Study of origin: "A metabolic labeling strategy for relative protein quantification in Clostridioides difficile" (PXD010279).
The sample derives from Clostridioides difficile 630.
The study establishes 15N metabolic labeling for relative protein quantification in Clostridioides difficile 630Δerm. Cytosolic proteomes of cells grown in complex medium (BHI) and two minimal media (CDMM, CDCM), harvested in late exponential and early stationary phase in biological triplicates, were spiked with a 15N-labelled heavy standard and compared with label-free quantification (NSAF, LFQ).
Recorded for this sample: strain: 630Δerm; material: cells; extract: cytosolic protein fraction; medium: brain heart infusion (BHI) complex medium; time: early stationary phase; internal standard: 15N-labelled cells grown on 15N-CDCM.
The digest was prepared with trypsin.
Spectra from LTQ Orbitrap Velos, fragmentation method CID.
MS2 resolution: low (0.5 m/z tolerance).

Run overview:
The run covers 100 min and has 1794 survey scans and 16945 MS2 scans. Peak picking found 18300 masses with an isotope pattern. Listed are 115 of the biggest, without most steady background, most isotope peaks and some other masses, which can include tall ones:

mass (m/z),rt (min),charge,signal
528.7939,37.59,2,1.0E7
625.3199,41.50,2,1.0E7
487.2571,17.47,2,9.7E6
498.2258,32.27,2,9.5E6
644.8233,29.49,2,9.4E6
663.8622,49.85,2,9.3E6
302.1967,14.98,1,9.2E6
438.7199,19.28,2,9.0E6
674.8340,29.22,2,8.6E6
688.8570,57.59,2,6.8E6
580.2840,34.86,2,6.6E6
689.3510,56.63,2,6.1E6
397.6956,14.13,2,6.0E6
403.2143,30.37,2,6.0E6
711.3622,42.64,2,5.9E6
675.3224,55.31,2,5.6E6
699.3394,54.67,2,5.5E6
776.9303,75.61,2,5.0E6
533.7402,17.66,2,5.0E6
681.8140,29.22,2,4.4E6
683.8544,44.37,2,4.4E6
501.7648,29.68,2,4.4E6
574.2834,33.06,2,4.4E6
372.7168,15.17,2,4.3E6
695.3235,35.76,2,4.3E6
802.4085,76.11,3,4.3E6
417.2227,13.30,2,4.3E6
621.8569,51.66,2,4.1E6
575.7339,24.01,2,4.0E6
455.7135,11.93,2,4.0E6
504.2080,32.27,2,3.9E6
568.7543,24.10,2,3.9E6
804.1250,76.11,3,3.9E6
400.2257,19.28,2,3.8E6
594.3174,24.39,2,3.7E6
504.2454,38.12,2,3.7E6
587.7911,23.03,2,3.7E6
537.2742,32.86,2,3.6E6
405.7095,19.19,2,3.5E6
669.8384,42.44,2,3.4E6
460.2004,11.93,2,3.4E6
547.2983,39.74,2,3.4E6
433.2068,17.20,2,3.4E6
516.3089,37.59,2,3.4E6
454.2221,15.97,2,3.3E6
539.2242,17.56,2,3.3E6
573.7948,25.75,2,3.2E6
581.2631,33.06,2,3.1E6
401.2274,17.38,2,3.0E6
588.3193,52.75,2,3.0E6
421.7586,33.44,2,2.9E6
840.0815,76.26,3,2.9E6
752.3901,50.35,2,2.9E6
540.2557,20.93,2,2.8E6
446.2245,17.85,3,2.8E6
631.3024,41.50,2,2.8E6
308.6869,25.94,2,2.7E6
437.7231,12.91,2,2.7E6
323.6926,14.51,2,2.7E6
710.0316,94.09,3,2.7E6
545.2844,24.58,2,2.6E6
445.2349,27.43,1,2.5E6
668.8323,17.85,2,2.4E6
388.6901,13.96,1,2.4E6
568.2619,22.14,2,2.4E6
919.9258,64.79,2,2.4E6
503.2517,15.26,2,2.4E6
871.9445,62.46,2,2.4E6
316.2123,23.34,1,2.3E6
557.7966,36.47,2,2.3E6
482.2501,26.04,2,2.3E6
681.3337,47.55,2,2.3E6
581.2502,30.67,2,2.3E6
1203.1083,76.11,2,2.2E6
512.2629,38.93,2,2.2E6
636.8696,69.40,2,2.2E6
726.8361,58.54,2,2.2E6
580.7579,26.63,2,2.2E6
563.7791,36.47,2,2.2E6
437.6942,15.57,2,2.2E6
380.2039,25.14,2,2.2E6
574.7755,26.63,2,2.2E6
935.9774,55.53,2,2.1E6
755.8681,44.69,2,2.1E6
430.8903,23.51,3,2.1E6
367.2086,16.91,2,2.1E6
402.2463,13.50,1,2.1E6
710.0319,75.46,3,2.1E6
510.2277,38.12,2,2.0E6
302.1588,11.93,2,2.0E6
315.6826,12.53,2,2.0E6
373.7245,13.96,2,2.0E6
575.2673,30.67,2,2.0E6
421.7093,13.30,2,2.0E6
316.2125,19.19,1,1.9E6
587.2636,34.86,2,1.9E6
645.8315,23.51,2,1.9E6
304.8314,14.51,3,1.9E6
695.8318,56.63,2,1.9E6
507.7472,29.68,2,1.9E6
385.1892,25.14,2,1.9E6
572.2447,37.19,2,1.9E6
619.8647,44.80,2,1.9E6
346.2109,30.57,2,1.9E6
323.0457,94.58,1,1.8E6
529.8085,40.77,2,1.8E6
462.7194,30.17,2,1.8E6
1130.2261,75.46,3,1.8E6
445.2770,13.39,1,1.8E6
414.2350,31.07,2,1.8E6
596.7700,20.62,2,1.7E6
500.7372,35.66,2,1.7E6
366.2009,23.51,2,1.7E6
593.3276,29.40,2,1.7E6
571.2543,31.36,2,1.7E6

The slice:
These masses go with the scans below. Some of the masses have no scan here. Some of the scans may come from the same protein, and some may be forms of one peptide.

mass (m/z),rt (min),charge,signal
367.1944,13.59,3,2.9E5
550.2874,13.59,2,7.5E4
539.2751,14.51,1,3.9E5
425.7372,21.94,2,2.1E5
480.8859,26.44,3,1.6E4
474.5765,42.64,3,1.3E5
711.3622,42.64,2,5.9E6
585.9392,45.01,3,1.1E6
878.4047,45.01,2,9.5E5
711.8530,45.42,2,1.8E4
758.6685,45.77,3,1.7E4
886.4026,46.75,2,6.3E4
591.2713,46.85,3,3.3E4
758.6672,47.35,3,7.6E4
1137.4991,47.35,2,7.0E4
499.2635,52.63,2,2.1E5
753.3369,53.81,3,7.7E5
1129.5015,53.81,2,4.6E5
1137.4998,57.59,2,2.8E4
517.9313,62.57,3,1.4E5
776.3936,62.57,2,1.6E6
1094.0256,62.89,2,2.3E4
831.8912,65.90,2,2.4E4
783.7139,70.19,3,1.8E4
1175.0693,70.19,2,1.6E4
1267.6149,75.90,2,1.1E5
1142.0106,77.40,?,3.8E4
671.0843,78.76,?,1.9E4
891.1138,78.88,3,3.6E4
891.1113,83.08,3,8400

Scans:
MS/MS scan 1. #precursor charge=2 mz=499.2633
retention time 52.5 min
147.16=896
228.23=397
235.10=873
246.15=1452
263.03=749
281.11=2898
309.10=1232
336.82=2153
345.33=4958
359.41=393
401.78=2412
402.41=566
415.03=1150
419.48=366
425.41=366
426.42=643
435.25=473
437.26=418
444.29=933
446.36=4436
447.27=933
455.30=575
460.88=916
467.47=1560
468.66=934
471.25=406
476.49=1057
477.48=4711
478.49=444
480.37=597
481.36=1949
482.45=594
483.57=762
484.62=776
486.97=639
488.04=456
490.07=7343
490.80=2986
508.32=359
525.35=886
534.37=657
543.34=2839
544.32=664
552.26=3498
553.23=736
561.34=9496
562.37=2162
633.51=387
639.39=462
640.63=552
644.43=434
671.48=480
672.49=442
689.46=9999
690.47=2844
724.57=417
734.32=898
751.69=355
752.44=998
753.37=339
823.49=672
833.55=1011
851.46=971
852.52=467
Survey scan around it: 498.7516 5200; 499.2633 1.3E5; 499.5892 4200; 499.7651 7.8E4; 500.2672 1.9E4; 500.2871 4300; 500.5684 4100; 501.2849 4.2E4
Fragment ions: -
Best hit: not identified

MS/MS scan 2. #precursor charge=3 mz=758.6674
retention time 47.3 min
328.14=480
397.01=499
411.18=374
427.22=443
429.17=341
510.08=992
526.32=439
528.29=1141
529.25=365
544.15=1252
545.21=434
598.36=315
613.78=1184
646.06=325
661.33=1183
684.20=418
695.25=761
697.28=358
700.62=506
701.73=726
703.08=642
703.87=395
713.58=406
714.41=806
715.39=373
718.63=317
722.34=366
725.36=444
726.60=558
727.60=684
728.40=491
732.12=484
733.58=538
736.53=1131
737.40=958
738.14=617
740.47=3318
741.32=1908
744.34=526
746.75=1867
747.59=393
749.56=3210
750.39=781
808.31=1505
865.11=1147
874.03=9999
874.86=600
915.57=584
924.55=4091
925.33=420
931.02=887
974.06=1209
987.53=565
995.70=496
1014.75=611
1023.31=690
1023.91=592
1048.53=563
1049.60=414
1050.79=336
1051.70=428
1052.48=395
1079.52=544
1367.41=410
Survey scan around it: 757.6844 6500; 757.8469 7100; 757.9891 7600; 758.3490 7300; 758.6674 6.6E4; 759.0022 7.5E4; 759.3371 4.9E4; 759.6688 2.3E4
Fragment ions: 874.03 y15++, 924.55 y16++, 808.31 y7+, 974.06 y17++, 661.33 y6+, 865.11 y15-H2O++, 528.29 b5+, 736.53 b7-H2O+, 1079.52 y10+, 328.14 b3+, 427.22 b4+, 1367.41 b12+, 529.25 b5+ isotope, 598.36 b10++
Best hit: VEVVTPEDYM[+31.9898]GDVM[+15.9949]GDLNSR, low
Source protein: Elongation factor G (fusA, Q18CF4), if the peptide is right

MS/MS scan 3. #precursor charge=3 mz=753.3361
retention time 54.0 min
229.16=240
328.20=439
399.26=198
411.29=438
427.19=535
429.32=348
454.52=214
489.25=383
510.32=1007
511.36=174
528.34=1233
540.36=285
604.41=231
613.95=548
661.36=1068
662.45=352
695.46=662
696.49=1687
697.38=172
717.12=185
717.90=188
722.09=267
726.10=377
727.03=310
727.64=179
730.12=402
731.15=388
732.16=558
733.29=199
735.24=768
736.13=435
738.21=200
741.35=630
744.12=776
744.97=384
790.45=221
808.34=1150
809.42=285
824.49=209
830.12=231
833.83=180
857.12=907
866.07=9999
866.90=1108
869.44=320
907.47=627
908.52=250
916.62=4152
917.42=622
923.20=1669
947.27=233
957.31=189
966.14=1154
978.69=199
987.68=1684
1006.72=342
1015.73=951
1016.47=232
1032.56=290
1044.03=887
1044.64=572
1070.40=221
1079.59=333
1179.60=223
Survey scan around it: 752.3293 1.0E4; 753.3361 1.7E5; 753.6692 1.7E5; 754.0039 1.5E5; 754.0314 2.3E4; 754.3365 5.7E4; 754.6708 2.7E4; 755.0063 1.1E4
Fragment ions: 866.07 y15++, 916.62 y16++, 528.34 b5+, 966.14 y17++, 808.34 y7+, 661.36 y6+, 510.32 b5-H2O+, 1015.73 y18++, 857.12 y15-H2O++, 695.46 y12++, 907.47 y8+, 613.95 y11++, 427.19 b4+, 328.20 b3+, 489.25 y4+, 662.45 y6+ isotope, 1079.59 y10+, 869.44 b8+, 1032.56 b9+, 540.36 y10++, 809.42 y7+ isotope, 908.52 y8+ isotope, 229.16 b2+, 604.41 y5+, 1179.60 b10+, 511.36 b5-H2O+ isotope
Best hit: VEVVTPEDYM[+15.9949]GDVM[+15.9949]GDLNSR, high
Source protein: Elongation factor G (fusA, Q18CF4)

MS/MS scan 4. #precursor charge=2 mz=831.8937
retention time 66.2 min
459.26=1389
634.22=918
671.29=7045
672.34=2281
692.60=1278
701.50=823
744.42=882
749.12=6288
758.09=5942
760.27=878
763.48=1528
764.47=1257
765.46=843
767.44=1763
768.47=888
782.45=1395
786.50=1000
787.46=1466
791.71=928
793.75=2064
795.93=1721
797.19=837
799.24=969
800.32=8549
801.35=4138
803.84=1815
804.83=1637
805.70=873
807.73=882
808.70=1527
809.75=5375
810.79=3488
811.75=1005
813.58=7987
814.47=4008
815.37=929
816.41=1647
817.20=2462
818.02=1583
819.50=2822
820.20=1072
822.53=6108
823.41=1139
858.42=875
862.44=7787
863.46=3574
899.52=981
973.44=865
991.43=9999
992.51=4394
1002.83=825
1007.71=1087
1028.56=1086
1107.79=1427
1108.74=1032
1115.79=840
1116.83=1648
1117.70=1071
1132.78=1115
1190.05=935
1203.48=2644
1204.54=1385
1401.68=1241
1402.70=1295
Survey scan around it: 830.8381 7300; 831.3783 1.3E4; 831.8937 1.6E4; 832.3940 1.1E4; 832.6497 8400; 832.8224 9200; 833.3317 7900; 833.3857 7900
Fragment ions: -
Best hit: no peptide assigned

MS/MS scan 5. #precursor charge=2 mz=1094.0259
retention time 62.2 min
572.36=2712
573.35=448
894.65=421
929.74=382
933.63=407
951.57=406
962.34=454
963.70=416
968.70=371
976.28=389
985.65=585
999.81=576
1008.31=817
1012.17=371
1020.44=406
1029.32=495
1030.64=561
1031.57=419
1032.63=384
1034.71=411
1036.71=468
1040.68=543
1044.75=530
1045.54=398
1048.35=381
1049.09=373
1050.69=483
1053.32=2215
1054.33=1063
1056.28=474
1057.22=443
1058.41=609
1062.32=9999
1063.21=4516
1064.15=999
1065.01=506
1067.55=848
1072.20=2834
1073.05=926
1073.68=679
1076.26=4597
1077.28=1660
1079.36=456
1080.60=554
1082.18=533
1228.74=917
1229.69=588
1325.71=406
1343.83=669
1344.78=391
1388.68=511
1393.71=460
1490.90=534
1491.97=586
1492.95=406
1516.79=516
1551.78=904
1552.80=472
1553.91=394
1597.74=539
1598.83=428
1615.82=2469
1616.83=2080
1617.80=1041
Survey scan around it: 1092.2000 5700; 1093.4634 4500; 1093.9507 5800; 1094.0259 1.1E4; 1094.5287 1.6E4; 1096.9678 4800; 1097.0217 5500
Fragment ions: 572.36 y6+, 1615.82 b13+, 1616.83 b13+ isotope, 1228.74 y11+, 1008.31 y17++, 1073.68 y10-H2O+, 1343.83 y12+, 1229.69 y11+ isotope, 1491.97 y13+ isotope, 1597.74 b13-H2O+, 1490.90 y13+, 1516.79 b12+, 1388.68 b11+, 573.35 y6+ isotope, 1325.71 y12-H2O+, 1344.78 y12+ isotope
Best hit: ATYTM[+15.9949]IFDHYEQVPASVAK, high
Source protein: Elongation factor G (fusA, Q18CF4)

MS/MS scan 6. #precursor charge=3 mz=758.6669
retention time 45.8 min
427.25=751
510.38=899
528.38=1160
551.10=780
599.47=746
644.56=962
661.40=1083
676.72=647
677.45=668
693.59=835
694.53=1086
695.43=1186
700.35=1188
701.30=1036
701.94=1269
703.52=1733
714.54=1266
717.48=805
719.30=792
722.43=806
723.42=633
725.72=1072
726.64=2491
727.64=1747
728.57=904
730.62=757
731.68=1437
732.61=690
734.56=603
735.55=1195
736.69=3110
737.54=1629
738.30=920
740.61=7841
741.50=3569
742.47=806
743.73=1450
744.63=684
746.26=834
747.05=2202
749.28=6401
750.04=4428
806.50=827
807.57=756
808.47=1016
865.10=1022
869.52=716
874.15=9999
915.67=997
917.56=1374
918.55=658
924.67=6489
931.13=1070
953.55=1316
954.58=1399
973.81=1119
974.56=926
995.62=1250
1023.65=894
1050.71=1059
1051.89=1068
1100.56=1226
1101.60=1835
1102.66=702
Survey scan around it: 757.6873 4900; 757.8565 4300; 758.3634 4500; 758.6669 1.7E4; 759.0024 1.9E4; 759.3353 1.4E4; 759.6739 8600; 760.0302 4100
Fragment ions: 874.15 y15++, 924.67 y16++, 703.52 y12++, 528.38 b5+, 973.81 y17++, 661.40 y6+, 1050.71 b19++, 808.47 y7+, 510.38 b5-H2O+, 1023.65 y18++, 427.25 b4+, 869.52 b8+
Best hit: VEVVTPEDYM[+31.9898]GDVM[+15.9949]GDLNSR, low
Source protein: Elongation factor G (fusA, Q18CF4), if the peptide is right

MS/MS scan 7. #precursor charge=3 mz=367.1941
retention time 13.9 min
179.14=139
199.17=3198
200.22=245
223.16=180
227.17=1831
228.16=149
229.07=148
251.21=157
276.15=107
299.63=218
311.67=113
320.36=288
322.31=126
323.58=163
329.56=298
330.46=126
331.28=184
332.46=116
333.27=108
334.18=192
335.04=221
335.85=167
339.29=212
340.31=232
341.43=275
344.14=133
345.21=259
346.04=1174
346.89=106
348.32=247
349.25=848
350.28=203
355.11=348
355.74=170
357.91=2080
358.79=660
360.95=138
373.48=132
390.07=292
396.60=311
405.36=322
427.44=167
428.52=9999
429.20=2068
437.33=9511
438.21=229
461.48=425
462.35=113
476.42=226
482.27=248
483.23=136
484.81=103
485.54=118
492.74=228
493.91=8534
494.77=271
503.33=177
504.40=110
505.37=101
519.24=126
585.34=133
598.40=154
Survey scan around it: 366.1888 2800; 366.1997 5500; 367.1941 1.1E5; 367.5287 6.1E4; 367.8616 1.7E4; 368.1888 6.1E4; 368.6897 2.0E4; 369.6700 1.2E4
Fragment ions: 437.33 y7++, 493.91 y8++, 199.17 a2+, 227.17 b2+, 355.11 b3+, 390.07 y3+, 320.36 b5++, 299.63 y5++
Best hit: ILQM[+15.9949]HANTR, high
Source protein: Elongation factor G (fusA, Q18CF4)

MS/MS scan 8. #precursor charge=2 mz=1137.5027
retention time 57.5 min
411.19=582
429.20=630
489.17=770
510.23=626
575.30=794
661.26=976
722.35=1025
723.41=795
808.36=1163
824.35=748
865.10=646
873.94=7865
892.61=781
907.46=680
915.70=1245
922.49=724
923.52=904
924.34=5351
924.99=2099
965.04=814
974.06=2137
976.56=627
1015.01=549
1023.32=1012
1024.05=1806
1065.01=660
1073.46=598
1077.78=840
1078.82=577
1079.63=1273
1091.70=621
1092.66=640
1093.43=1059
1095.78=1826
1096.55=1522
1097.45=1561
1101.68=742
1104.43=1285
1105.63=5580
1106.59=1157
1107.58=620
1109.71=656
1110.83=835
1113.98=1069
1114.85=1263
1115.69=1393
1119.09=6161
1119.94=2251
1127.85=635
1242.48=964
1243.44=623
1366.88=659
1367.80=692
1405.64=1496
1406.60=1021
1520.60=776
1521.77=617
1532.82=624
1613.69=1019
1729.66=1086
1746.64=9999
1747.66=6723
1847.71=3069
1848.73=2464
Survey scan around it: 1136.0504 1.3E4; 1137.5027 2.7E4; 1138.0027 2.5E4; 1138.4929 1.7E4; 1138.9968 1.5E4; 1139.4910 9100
Compared with scan 3, this peptide measures about 16.00 Da heavier. The peaks in common include that scan's y4+, y6+, y7+, y8+ and y10+. Shifted by that mass, divided by the ion's charge: that scan's y15++ to 873.94, y16++ to 924.34, y17++ to 974.06, y18++ to 1023.32.
Fragment ions: 1746.64 y15+, 873.94 y15++, 1747.66 y15+ isotope, 924.34 y16++, 1847.71 y16+, 1848.73 y16+ isotope, 974.06 y17++, 1405.64 y12+, 1079.63 y10+, 808.36 y7+, 1729.66 y15-NH3+, 1406.60 y12+ isotope, 1613.69 b14+, 1023.32 y18++, 661.26 y6+, 1242.48 y11+, 965.04 y17-H2O++, 1520.60 y13+, 489.17 y4+, 1367.80 b12+, 907.46 y8+, 510.23 b5-H2O+, 1243.44 y11+ isotope, 1521.77 y13+ isotope
Best hit: VEVVTPEDYM[+31.9898]GDVM[+15.9949]GDLNSR, fairly high
Source protein: Elongation factor G (fusA, Q18CF4)

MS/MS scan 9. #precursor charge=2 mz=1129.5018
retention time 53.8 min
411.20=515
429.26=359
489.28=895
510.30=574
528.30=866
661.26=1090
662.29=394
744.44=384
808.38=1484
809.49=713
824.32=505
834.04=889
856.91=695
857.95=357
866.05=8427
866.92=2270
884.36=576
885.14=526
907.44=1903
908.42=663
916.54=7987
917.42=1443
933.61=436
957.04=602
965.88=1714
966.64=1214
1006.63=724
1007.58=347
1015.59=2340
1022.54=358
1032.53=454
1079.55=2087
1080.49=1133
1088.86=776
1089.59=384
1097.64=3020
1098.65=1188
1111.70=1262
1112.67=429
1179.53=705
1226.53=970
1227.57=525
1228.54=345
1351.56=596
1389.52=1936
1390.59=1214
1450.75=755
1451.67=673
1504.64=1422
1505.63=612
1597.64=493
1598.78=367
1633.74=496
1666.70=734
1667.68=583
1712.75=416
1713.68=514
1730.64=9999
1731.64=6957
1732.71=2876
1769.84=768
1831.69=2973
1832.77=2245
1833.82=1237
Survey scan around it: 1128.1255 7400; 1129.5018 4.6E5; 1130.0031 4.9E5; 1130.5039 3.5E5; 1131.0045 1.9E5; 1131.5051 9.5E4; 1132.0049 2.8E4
Same neutral mass as scan 3, in a different charge state and at about the same time. Shared peaks include scan 3's y6+, y7+, y8+, y10+, y15++, y16++, y17++ and y18++.
Fragment ions: 1730.64 y15+, 866.05 y15++, 916.54 y16++, 1731.64 y15+ isotope, 1831.69 y16+, 1015.59 y18++, 1832.77 y16+ isotope, 1079.55 y10+, 1389.52 y12+, 907.44 y8+, 965.88 y17++, 808.38 y7+, 1504.64 y13+, 1390.59 y12+ isotope, 1080.49 y10+ isotope, 661.26 y6+, 1226.53 y11+, 489.28 y4+, 528.30 b5+, 1769.84 b16+, 1450.75 b13+, 809.49 y7+ isotope, 1179.53 b10+, 856.91 y15-H2O++, 1451.67 b13+ isotope, 908.42 y8+ isotope, 1505.63 y13+ isotope, 957.04 y17-H2O++, 1351.56 b12+, 510.30 b5-H2O+, 1227.57 y11+ isotope, 1713.68 y15-NH3+, 1633.74 y14+, 1597.64 b14+, 1032.53 b9+, 1712.75 y15-H2O+, 662.29 y6+ isotope, 1598.78 b14+ isotope, 1022.54 y9+
Best hit: VEVVTPEDYM[+15.9949]GDVM[+15.9949]GDLNSR, high
Source protein: Elongation factor G (fusA, Q18CF4)

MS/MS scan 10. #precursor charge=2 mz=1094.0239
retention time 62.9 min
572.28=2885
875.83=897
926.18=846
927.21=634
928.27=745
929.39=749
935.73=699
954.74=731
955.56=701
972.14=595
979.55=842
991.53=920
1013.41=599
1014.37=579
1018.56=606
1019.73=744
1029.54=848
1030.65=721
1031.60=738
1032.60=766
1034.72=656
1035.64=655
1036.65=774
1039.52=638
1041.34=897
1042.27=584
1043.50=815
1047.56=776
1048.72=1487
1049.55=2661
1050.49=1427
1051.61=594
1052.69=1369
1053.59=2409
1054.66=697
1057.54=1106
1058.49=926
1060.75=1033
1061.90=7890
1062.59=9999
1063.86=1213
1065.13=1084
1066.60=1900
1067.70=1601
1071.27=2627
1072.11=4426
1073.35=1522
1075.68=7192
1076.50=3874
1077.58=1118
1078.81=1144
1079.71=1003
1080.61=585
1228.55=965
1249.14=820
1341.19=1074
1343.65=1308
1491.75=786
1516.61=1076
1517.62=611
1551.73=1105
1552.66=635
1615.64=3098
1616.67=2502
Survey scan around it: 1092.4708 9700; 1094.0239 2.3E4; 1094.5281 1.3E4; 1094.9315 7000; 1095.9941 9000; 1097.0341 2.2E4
The same precursor as scan 5. Shared peaks include that scan's b12+, b13+, y6+, y11+ and y12+.
Fragment ions: 1615.64 b13+, 572.28 y6+, 1616.67 b13+ isotope, 1343.65 y12+, 1516.61 b12+, 1228.55 y11+, 875.83 y15++, 1517.62 b12+ isotope
Best hit: ATYTM[+15.9949]IFDHYEQVPASVAK, fairly high
Source protein: Elongation factor G (fusA, Q18CF4)

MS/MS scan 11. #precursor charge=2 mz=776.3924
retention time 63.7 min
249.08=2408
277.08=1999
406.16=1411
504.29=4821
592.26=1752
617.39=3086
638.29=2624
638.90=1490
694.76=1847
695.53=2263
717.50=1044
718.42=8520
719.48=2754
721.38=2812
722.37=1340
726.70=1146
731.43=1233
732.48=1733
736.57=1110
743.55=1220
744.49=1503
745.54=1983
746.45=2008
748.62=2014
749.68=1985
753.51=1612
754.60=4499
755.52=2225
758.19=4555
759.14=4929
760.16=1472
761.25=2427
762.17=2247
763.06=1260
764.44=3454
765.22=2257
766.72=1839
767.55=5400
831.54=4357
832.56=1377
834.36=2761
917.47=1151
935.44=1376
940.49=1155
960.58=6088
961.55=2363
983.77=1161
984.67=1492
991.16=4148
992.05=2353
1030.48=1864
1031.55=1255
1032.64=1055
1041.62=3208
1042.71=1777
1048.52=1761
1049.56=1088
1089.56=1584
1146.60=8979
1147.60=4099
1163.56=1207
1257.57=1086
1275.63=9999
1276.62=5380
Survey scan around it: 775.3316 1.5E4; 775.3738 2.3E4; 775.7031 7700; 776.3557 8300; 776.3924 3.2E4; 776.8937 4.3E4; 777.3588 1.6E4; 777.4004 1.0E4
Fragment ions: 1275.63 y11+, 1146.60 y10+, 718.42 y6+, 960.58 y8+, 767.55 prec-H2O++, 1276.62 y11+ isotope, 504.29 y4+, 831.54 y7+, 1147.60 y10+ isotope, 617.39 y5+, 721.38 b6+, 834.36 b7+, 719.48 y6+ isotope, 961.55 y8+ isotope, 277.08 b2+, 1030.48 b9-H2O+, 1048.52 b9+, 592.26 b5+, 1089.56 y9+, 406.16 b3+, 832.56 y7+ isotope, 935.44 b8+, 722.37 b6+ isotope, 1031.55 b9-H2O+ isotope, 1163.56 b10+, 917.47 b8-H2O+, 1049.56 b9+ isotope
Best hit: YLEGEELTIDELK, high
Source protein: Elongation factor G (fusA, Q18CF4)

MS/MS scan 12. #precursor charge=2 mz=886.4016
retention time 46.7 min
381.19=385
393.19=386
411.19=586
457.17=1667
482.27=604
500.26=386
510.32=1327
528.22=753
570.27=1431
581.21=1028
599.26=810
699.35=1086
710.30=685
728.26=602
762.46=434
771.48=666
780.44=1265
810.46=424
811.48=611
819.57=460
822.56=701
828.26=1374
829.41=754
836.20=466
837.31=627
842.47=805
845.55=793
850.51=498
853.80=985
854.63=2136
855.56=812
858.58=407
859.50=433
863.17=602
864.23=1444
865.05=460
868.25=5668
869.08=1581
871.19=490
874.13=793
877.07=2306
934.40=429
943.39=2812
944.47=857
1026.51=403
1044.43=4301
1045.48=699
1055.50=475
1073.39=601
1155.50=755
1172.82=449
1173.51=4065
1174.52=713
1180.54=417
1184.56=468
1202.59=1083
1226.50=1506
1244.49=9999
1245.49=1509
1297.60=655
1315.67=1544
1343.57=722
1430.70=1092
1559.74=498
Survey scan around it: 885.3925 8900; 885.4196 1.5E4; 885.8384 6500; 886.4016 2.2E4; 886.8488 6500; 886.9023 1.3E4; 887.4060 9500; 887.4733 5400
Fragment ions: 1244.49 y10+, 1044.43 y8+, 1173.51 y9+, 943.39 y7+, 457.17 y3+, 1315.67 b12+, 1245.49 y10+ isotope, 1226.50 y10-H2O+, 570.27 y4+, 828.26 y6+, 510.32 b5-H2O+, 780.44 y13++, 1430.70 y12+, 699.35 y5+, 1202.59 b11+, 581.21 b6-H2O+, 944.47 b9+, 599.26 b6+, 1155.50 y9-H2O+, 829.41 b8+, 528.22 b5+, 1343.57 y11+, 710.30 b7-H2O+, 1297.60 b12-H2O+, 811.48 b8-H2O+, 728.26 b7+, 1073.39 b10+, 411.19 b4-H2O+, 1559.74 y13+, 1055.50 b10-H2O+, 1184.56 b11-H2O+, 1026.51 y8-H2O+, 500.26 a5+
Best hit: LVESVAETDEELM[+31.9898]M[+15.9949]K, fairly high
Source protein: Elongation factor G (fusA, Q18CF4)

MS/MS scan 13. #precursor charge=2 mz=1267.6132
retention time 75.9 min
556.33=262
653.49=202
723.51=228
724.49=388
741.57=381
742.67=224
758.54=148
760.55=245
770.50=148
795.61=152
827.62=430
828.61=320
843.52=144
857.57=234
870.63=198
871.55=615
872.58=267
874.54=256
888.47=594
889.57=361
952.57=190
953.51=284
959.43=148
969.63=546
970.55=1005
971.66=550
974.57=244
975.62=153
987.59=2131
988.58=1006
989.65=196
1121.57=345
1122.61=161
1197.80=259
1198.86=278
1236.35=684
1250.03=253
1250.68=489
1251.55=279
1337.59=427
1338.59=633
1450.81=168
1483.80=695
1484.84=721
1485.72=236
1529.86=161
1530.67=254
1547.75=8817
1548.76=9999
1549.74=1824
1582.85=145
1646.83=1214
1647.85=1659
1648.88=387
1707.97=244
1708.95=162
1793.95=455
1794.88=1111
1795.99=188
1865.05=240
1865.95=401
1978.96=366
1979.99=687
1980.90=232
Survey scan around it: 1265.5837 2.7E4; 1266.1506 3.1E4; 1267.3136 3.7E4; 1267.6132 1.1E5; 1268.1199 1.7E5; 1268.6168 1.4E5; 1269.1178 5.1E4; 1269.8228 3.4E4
Fragment ions: 1548.76 a15+, 1547.75 y13+, 987.59 b10+, 1646.83 y14+, 988.58 b10+ isotope, 970.55 b10-NH3+, 871.55 b9-NH3+, 888.47 b9+, 971.66 b10-NH3+ isotope, 969.63 b10-H2O+, 1250.68 y10+, 1793.95 y15+, 1337.59 y11+, 724.49 b8-NH3+, 741.57 b8+, 1978.96 y17+, 889.57 b9+ isotope, 1121.57 y9+, 1251.55 y10+ isotope, 872.58 b9-NH3+ isotope, 556.33 b6+, 1197.80 b12+, 1530.67 y13-NH3+, 1865.05 y16+, 723.51 b8-H2O+, 742.67 b8+ isotope, 653.49 b7-NH3+, 1122.61 y9+ isotope
Best hit: SGAQVINAFVPLSEM[+31.9898]FGYSTDLR, very low
Source protein: Elongation factor G (fusA, Q18CF4), if the peptide is right

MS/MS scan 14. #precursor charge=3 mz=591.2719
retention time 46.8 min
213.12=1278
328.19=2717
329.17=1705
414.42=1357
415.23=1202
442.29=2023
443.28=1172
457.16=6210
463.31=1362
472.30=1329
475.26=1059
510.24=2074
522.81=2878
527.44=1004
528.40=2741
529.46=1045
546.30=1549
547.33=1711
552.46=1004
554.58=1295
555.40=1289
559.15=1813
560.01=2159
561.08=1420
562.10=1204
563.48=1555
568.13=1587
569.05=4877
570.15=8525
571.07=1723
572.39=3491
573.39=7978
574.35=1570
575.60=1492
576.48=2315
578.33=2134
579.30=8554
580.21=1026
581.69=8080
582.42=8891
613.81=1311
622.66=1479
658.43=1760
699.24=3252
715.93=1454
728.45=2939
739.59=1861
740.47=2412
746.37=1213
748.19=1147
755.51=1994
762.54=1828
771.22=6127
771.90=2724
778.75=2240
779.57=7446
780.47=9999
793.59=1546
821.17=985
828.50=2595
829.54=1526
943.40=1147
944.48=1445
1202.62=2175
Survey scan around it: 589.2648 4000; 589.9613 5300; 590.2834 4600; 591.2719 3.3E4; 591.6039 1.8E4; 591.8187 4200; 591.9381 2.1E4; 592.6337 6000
The same neutral mass as scan 12, in a different charge state and at about the same time. Recurring here: scan 12's b9+, b11+, y3+, y4+, y5+, y6+, y7+ and y13++.
Fragment ions: 780.47 y13++, 570.15 y4+, 457.16 y3+, 699.24 y5+, 728.45 b7+, 522.81 y8++, 528.40 b5+, 828.50 y6+, 1202.62 b11+, 658.43 b12++, 571.07 y4+ isotope, 715.93 y12++, 944.48 b9+, 472.30 y7++, 213.12 b2+, 943.40 y7+, 529.46 b5+ isotope
Best hit: LVESVAETDEELM[+31.9898]M[+15.9949]K, fairly high
Source protein: Elongation factor G (fusA, Q18CF4)

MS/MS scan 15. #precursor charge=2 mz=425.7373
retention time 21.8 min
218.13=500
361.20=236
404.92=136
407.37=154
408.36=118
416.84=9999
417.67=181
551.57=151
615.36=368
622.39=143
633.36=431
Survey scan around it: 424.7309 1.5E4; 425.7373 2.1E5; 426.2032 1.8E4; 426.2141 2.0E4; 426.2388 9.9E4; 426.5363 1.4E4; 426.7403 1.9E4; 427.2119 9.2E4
Fragment ions: 416.84 prec-H2O++, 218.13 y2+, 633.36 b5+, 615.36 b5-H2O+, 361.20 y6++
Best hit: EFKVEAK, fairly high
Source protein: Elongation factor G (fusA, Q18CF4)

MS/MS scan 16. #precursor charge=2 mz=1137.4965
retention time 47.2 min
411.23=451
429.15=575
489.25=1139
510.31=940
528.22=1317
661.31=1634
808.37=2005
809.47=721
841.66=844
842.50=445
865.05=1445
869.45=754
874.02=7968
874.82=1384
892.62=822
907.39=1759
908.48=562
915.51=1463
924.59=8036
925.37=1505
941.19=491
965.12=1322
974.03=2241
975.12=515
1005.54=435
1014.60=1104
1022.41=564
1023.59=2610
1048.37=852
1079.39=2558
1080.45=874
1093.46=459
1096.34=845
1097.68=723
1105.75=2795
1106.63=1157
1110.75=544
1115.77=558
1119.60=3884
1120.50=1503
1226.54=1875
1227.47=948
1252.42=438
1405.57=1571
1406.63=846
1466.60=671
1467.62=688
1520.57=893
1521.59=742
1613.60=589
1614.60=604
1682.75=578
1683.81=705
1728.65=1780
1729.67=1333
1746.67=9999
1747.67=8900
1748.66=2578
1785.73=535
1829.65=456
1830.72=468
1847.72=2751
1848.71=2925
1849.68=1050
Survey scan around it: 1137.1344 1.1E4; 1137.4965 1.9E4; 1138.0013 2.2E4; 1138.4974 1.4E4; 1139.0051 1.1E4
Same precursor as scan 8, but 10 min earlier. Recurring here: that scan's y12+, y13+, y15+, y15++, y16+, y16++, y17++ and y18++.
Fragment ions: 1746.67 y15+, 1747.67 y15+ isotope, 924.59 y16++, 874.02 y15++, 1848.71 y16+ isotope, 1847.72 y16+, 1023.59 y18++, 1079.39 y10+, 974.03 y17++, 808.37 y7+, 1728.65 y15-H2O+, 907.39 y8+, 661.31 y6+, 1405.57 y12+, 915.51 y16-H2O++, 865.05 y15-H2O++, 965.12 y17-H2O++, 528.22 b5+, 489.25 y4+, 1014.60 y18-H2O++ or b9-H2O+, 510.31 b5-H2O+, 1520.57 y13+, 1080.45 y10+ isotope, 1406.63 y12+ isotope, 869.45 b8+, 1521.59 y13+ isotope, 809.47 y7+ isotope, 1467.62 b13+ isotope, 1466.60 b13+, 1614.60 b14+ isotope, 1613.60 b14+, 1022.41 y9+, 908.48 y8+ isotope, 1785.73 b16+, 1829.65 y16-H2O+, 1252.42 b11+, 1005.54 y9-NH3+
Best hit: VEVVTPEDYM[+31.9898]GDVM[+15.9949]GDLNSR, fairly high
Source protein: Elongation factor G (fusA, Q18CF4)

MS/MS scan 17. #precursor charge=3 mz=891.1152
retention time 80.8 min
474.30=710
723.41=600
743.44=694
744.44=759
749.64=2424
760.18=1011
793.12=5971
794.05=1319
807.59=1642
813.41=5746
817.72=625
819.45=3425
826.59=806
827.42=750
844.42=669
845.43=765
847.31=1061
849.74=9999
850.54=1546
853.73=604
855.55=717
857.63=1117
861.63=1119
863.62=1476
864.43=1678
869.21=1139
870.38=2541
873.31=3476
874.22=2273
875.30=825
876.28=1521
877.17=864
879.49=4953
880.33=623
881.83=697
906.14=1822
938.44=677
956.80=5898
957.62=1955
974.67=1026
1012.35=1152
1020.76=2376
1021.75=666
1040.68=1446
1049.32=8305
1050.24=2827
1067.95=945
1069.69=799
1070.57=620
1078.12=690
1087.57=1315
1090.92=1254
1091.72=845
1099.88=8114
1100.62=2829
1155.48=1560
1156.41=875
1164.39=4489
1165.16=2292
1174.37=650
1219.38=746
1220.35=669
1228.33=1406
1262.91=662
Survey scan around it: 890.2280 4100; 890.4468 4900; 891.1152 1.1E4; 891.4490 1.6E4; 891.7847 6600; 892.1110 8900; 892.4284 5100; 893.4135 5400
Fragment ions: 849.74 y15++, 1049.32 y19++, 1099.88 y20++, 793.12 y14++, 956.80 y17++, 1164.39 y21++, 819.45 y22+++, 749.64 y13++, 1020.76 y18++, 906.14 y16++, 1228.33 y22++, 1087.57 b10+, 857.63 y7+ or y23+++, 760.18 b7+, 744.44 y6+, 474.30 b4+, 844.42 b8-NH3+, 1174.37 b11+
Best hit: TDQETGQTIISGM[+15.9949]GELHLEIIVDR, high
Source protein: Elongation factor G (fusA, Q18CF4)

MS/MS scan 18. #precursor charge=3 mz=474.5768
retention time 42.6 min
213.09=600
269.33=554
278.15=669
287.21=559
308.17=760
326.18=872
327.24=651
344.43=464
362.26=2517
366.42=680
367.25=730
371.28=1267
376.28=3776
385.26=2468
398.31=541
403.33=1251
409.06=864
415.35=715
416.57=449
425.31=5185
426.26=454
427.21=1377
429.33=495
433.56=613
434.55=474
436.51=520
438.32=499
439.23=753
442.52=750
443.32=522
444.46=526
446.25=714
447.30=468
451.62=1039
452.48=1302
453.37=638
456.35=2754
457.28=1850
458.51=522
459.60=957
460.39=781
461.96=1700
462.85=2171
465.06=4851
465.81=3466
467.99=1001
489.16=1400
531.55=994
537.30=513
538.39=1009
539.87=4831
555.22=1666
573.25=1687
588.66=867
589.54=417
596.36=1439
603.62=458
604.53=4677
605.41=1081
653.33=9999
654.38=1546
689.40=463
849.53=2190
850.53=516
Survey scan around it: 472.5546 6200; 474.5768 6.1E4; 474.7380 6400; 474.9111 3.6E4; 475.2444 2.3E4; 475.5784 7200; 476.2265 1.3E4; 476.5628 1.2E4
Fragment ions: 653.33 y5+, 425.31 y7++, 539.87 y9++, 376.28 b7-H2O++ or y6++, 385.26 b7++, 849.53 y7+, 573.25 b5+, 555.22 b5-H2O+, 654.38 y5+ isotope, 596.36 y10++, 489.16 y8++, 427.21 b4-H2O+, 538.39 y4+, 326.18 b3-H2O+, 439.23 y3+, 213.09 b2-H2O+, 850.53 y7+ isotope
Best hit: ETITQPVDVEYK, high
Source protein: Elongation factor G (fusA, Q18CF4)

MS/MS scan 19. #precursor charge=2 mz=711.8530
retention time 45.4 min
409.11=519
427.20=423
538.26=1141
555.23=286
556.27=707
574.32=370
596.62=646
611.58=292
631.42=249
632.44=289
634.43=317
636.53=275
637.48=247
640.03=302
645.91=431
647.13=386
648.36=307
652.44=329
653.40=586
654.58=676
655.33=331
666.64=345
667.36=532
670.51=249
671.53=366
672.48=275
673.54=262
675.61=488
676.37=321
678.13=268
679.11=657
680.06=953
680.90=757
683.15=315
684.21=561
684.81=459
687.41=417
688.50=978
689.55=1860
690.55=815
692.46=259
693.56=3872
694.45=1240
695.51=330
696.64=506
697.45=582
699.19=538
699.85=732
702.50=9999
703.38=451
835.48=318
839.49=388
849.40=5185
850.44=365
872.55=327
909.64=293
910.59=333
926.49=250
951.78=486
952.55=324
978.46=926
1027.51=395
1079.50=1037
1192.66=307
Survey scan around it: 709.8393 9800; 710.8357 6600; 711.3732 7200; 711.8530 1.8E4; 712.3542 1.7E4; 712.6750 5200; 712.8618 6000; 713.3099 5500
Fragment ions: 702.50 prec-H2O++, 849.40 y7+, 538.26 y4+, 1079.50 y9+, 978.46 y8+, 556.27 b5-H2O+, 427.20 b4-H2O+, 574.32 b5+, 850.44 y7+ isotope, 1192.66 y10+
Best hit: ETITQ[+0.9840]PVDVEYK, high
Source protein: Elongation factor G (fusA, Q18CF4)

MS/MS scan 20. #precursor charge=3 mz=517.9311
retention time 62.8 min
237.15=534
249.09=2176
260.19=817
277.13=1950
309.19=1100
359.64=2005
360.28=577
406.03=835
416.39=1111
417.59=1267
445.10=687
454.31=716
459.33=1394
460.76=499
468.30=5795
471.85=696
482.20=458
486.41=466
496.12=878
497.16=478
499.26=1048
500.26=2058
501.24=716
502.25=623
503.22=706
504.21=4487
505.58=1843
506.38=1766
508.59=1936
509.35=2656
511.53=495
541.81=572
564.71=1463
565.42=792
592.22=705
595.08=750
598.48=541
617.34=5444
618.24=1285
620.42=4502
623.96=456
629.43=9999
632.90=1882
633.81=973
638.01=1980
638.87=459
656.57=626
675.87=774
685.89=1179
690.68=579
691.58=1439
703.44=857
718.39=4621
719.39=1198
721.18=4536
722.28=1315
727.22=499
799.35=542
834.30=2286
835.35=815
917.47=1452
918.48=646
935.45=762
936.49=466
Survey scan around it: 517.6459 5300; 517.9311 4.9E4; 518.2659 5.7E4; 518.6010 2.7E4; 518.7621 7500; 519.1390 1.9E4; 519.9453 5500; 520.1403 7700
Same neutral mass as scan 11, at another charge. Shared peaks include that scan's b3+, b5+, b6+, b7+, b8+, y4+, y5+ and y6+.
Fragment ions: 629.43 y11-H2O++, 468.30 b8++, 617.34 y5+, 718.39 y6+, 721.18 b6+, 504.21 y4+, 834.30 b7+, 249.09 a2+, 359.64 y6++, 277.13 b2+, 564.71 y10-H2O++, 459.33 b8-H2O++, 722.28 b6+ isotope, 618.24 y5+ isotope, 417.59 b7++, 719.39 y6+ isotope, 685.89 y12-H2O++, 416.39 y7++, 309.19 y5++, 703.44 b12++, 406.03 b3+, 260.19 y2+, 835.35 b7+ isotope, 935.45 b8+, 592.22 b5+, 445.10 b4-H2O+, 936.49 b8+ isotope
Best hit: YLEGEELTIDELK, high
Source protein: Elongation factor G (fusA, Q18CF4)

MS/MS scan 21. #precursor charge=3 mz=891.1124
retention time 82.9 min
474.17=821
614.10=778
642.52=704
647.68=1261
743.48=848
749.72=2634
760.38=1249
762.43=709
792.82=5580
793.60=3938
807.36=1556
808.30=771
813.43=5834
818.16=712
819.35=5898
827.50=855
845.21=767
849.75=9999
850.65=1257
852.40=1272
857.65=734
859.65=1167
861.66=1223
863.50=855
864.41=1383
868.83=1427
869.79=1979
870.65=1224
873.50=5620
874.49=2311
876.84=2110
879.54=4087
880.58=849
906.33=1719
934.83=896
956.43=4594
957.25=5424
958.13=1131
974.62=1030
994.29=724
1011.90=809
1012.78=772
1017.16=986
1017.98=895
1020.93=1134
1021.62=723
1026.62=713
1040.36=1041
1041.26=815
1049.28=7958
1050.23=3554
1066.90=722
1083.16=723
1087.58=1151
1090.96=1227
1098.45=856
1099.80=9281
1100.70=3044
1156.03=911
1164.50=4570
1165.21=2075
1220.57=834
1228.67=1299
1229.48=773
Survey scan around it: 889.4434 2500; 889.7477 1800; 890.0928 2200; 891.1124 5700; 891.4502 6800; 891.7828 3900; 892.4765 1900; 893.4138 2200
The same precursor as scan 17, but 2 min later. Shared peaks include that scan's y13++, y14++, y15++, y16++, y19++, y20++, y21++ and y22+++.
Fragment ions: 849.75 y15++, 1099.80 y20++, 1049.28 y19++, 819.35 y22+++, 792.82 y14++, 956.43 y17++ or b9-H2O+, 1164.50 y21++, 749.72 y13++, 906.33 y16++, 760.38 b7+, 1087.58 b10+, 974.62 b9+, 474.17 b4+, 614.10 b6-H2O+
Best hit: TDQETGQTIISGM[+15.9949]GELHLEIIVDR, high
Source protein: Elongation factor G (fusA, Q18CF4)

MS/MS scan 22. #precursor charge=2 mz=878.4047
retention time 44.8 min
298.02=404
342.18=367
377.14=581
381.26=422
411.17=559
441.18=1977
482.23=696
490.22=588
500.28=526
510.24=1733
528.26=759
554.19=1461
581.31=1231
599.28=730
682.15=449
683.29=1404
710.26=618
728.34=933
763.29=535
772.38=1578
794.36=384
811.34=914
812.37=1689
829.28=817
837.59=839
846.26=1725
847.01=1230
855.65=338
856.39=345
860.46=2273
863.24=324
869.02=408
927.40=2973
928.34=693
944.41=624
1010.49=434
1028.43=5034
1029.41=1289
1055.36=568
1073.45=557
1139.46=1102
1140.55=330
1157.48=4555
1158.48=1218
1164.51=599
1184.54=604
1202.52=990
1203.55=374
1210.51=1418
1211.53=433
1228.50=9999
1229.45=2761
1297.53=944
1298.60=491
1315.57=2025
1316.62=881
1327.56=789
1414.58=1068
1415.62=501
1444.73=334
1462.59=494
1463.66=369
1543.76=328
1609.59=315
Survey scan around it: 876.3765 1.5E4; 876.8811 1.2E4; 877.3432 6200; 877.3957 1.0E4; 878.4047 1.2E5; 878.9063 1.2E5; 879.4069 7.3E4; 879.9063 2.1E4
Relative to scan 12, the neutral mass is about 15.99 Da lighter. Shared peaks include that scan's b5+, b6+, b7+, b8+, b9+, b10+, b11+ and b12+. Shifted by that mass: that scan's y3+ to 441.18, y4+ to 554.19, y5+ to 683.29, y6+ to 812.37, y7+ to 927.40.
Fragment ions: 1228.50 y10+, 1028.43 y8+, 1157.48 y9+, 927.40 y7+, 1229.45 y10+ isotope, 1315.57 b12+, 441.18 y3+, 510.24 b5-H2O+, 812.37 y6+, 772.38 y13++, 554.19 y4+, 1210.51 y10-H2O+, 683.29 y5+, 1029.41 y8+ isotope, 581.31 b6-H2O+, 1158.48 y9+ isotope, 1139.46 y9-H2O+, 1414.58 y12+, 1202.52 b11+, 1297.53 b12-H2O+, 728.34 b7+, 811.34 b8-H2O+, 1316.62 b12+ isotope, 829.28 b8+, 1327.56 y11+, 528.26 b5+, 599.28 b6+, 928.34 y7+ isotope, 944.41 b9+, 1184.54 b11-H2O+, 411.17 b4-H2O+, 1073.45 b10+, 763.29 y13-H2O++, 500.28 a5+, 1415.62 y12+ isotope, 1462.59 b13+, 1010.49 y8-H2O+, 794.36 y6-H2O+, 1203.55 b11+ isotope, 1463.66 b13+ isotope, 342.18 b3+, 1444.73 b13-H2O+, 1140.55 y9-H2O+ isotope, 1543.76 y13+, 1609.59 b14+
Best hit: LVESVAETDEELM[+15.9949]M[+15.9949]K, high
Source protein: Elongation factor G (fusA, Q18CF4)

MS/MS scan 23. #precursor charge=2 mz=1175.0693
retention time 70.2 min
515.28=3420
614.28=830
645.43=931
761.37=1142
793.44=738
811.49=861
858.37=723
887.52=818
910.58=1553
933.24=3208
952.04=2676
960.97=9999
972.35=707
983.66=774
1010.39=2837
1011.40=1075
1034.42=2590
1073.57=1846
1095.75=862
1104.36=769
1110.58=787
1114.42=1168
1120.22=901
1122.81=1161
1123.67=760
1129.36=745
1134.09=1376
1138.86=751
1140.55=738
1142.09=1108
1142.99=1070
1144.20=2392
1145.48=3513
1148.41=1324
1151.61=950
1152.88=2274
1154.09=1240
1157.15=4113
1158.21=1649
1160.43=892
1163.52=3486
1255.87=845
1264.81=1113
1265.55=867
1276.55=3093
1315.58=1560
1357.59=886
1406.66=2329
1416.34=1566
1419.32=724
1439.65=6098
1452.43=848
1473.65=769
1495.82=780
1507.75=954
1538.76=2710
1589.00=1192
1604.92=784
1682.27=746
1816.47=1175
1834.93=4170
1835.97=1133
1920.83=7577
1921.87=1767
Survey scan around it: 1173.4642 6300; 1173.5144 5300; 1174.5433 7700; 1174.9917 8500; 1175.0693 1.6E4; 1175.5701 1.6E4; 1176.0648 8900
Fragment ions: 960.97 y18++, 1920.83 y18+, 1439.65 y13+, 1834.93 b17+, 1163.52 y11+, 515.28 y5+, 933.24 y9+, 1276.55 y12+, 1010.39 y19++, 1538.76 y14+, 952.04 y18-H2O++, 1034.42 y10+, 1073.57 b10+, 1921.87 y18+ isotope, 1315.58 b12+, 910.58 b9+, 761.37 y7+, 1835.97 b17+ isotope, 811.49 b8+, 614.28 y6+, 1473.65 b14+, 793.44 b8-H2O+, 858.37 y8-H2O+
Best hit: SELVPGDIVYIETGDM[+15.9949]VPADGR, high
Source protein: P-type Ca(2+) transporter (CD630_16370, Q186J2)

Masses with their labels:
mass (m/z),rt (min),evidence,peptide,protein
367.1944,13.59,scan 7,ILQM[+15.9949]HANTR,fusA
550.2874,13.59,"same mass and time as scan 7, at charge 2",ILQM[+15.9949]HANTR,fusA
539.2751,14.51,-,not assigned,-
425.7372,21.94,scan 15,EFKVEAK,fusA
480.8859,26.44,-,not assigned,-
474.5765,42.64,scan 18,ETITQPVDVEYK,fusA
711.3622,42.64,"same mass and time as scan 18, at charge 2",ETITQPVDVEYK,fusA
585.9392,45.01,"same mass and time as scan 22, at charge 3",LVESVAETDEELM[+15.9949]M[+15.9949]K,fusA
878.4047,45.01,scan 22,LVESVAETDEELM[+15.9949]M[+15.9949]K,fusA
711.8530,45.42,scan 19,ETITQ[+0.9840]PVDVEYK,fusA
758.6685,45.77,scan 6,VEVVTPEDYM[+31.9898]GDVM[+15.9949]GDLNSR (only a guess),"fusA, if the peptide is right"
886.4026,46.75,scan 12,LVESVAETDEELM[+31.9898]M[+15.9949]K,fusA
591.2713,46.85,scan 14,LVESVAETDEELM[+31.9898]M[+15.9949]K,fusA
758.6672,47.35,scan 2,VEVVTPEDYM[+31.9898]GDVM[+15.9949]GDLNSR (only a guess),"fusA, if the peptide is right"
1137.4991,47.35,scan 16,VEVVTPEDYM[+31.9898]GDVM[+15.9949]GDLNSR,fusA
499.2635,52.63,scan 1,not assigned,-
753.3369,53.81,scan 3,VEVVTPEDYM[+15.9949]GDVM[+15.9949]GDLNSR,fusA
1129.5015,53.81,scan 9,VEVVTPEDYM[+15.9949]GDVM[+15.9949]GDLNSR,fusA
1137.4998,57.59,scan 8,VEVVTPEDYM[+31.9898]GDVM[+15.9949]GDLNSR,fusA
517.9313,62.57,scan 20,YLEGEELTIDELK,fusA
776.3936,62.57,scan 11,YLEGEELTIDELK,fusA
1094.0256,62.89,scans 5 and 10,ATYTM[+15.9949]IFDHYEQVPASVAK,fusA
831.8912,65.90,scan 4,not assigned,-
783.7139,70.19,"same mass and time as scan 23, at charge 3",SELVPGDIVYIETGDM[+15.9949]VPADGR,P-type Ca(2+) transporter (Q186J2)
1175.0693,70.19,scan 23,SELVPGDIVYIETGDM[+15.9949]VPADGR,P-type Ca(2+) transporter (Q186J2)
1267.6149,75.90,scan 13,SGAQVINAFVPLSEM[+31.9898]FGYSTDLR (only a guess),"fusA, if the peptide is right"
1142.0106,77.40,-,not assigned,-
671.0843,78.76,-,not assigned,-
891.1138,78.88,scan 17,TDQETGQTIISGM[+15.9949]GELHLEIIVDR,fusA
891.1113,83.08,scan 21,TDQETGQTIISGM[+15.9949]GELHLEIIVDR,fusA

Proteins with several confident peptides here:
- Scans 3, 5, 7, 8, 9, 10, 11, 12, 14, 15, 16, 17, 18, 19, 20, 21 and 22: 8 peptides of Elongation factor G (fusA, Q18CF4). These scans cover residues 214-241, 353-361, 439-462, 466-472, 482-493, 605-624 and 664-682 of its 688 residues. Scans 2, 6 and 13 may belong here too.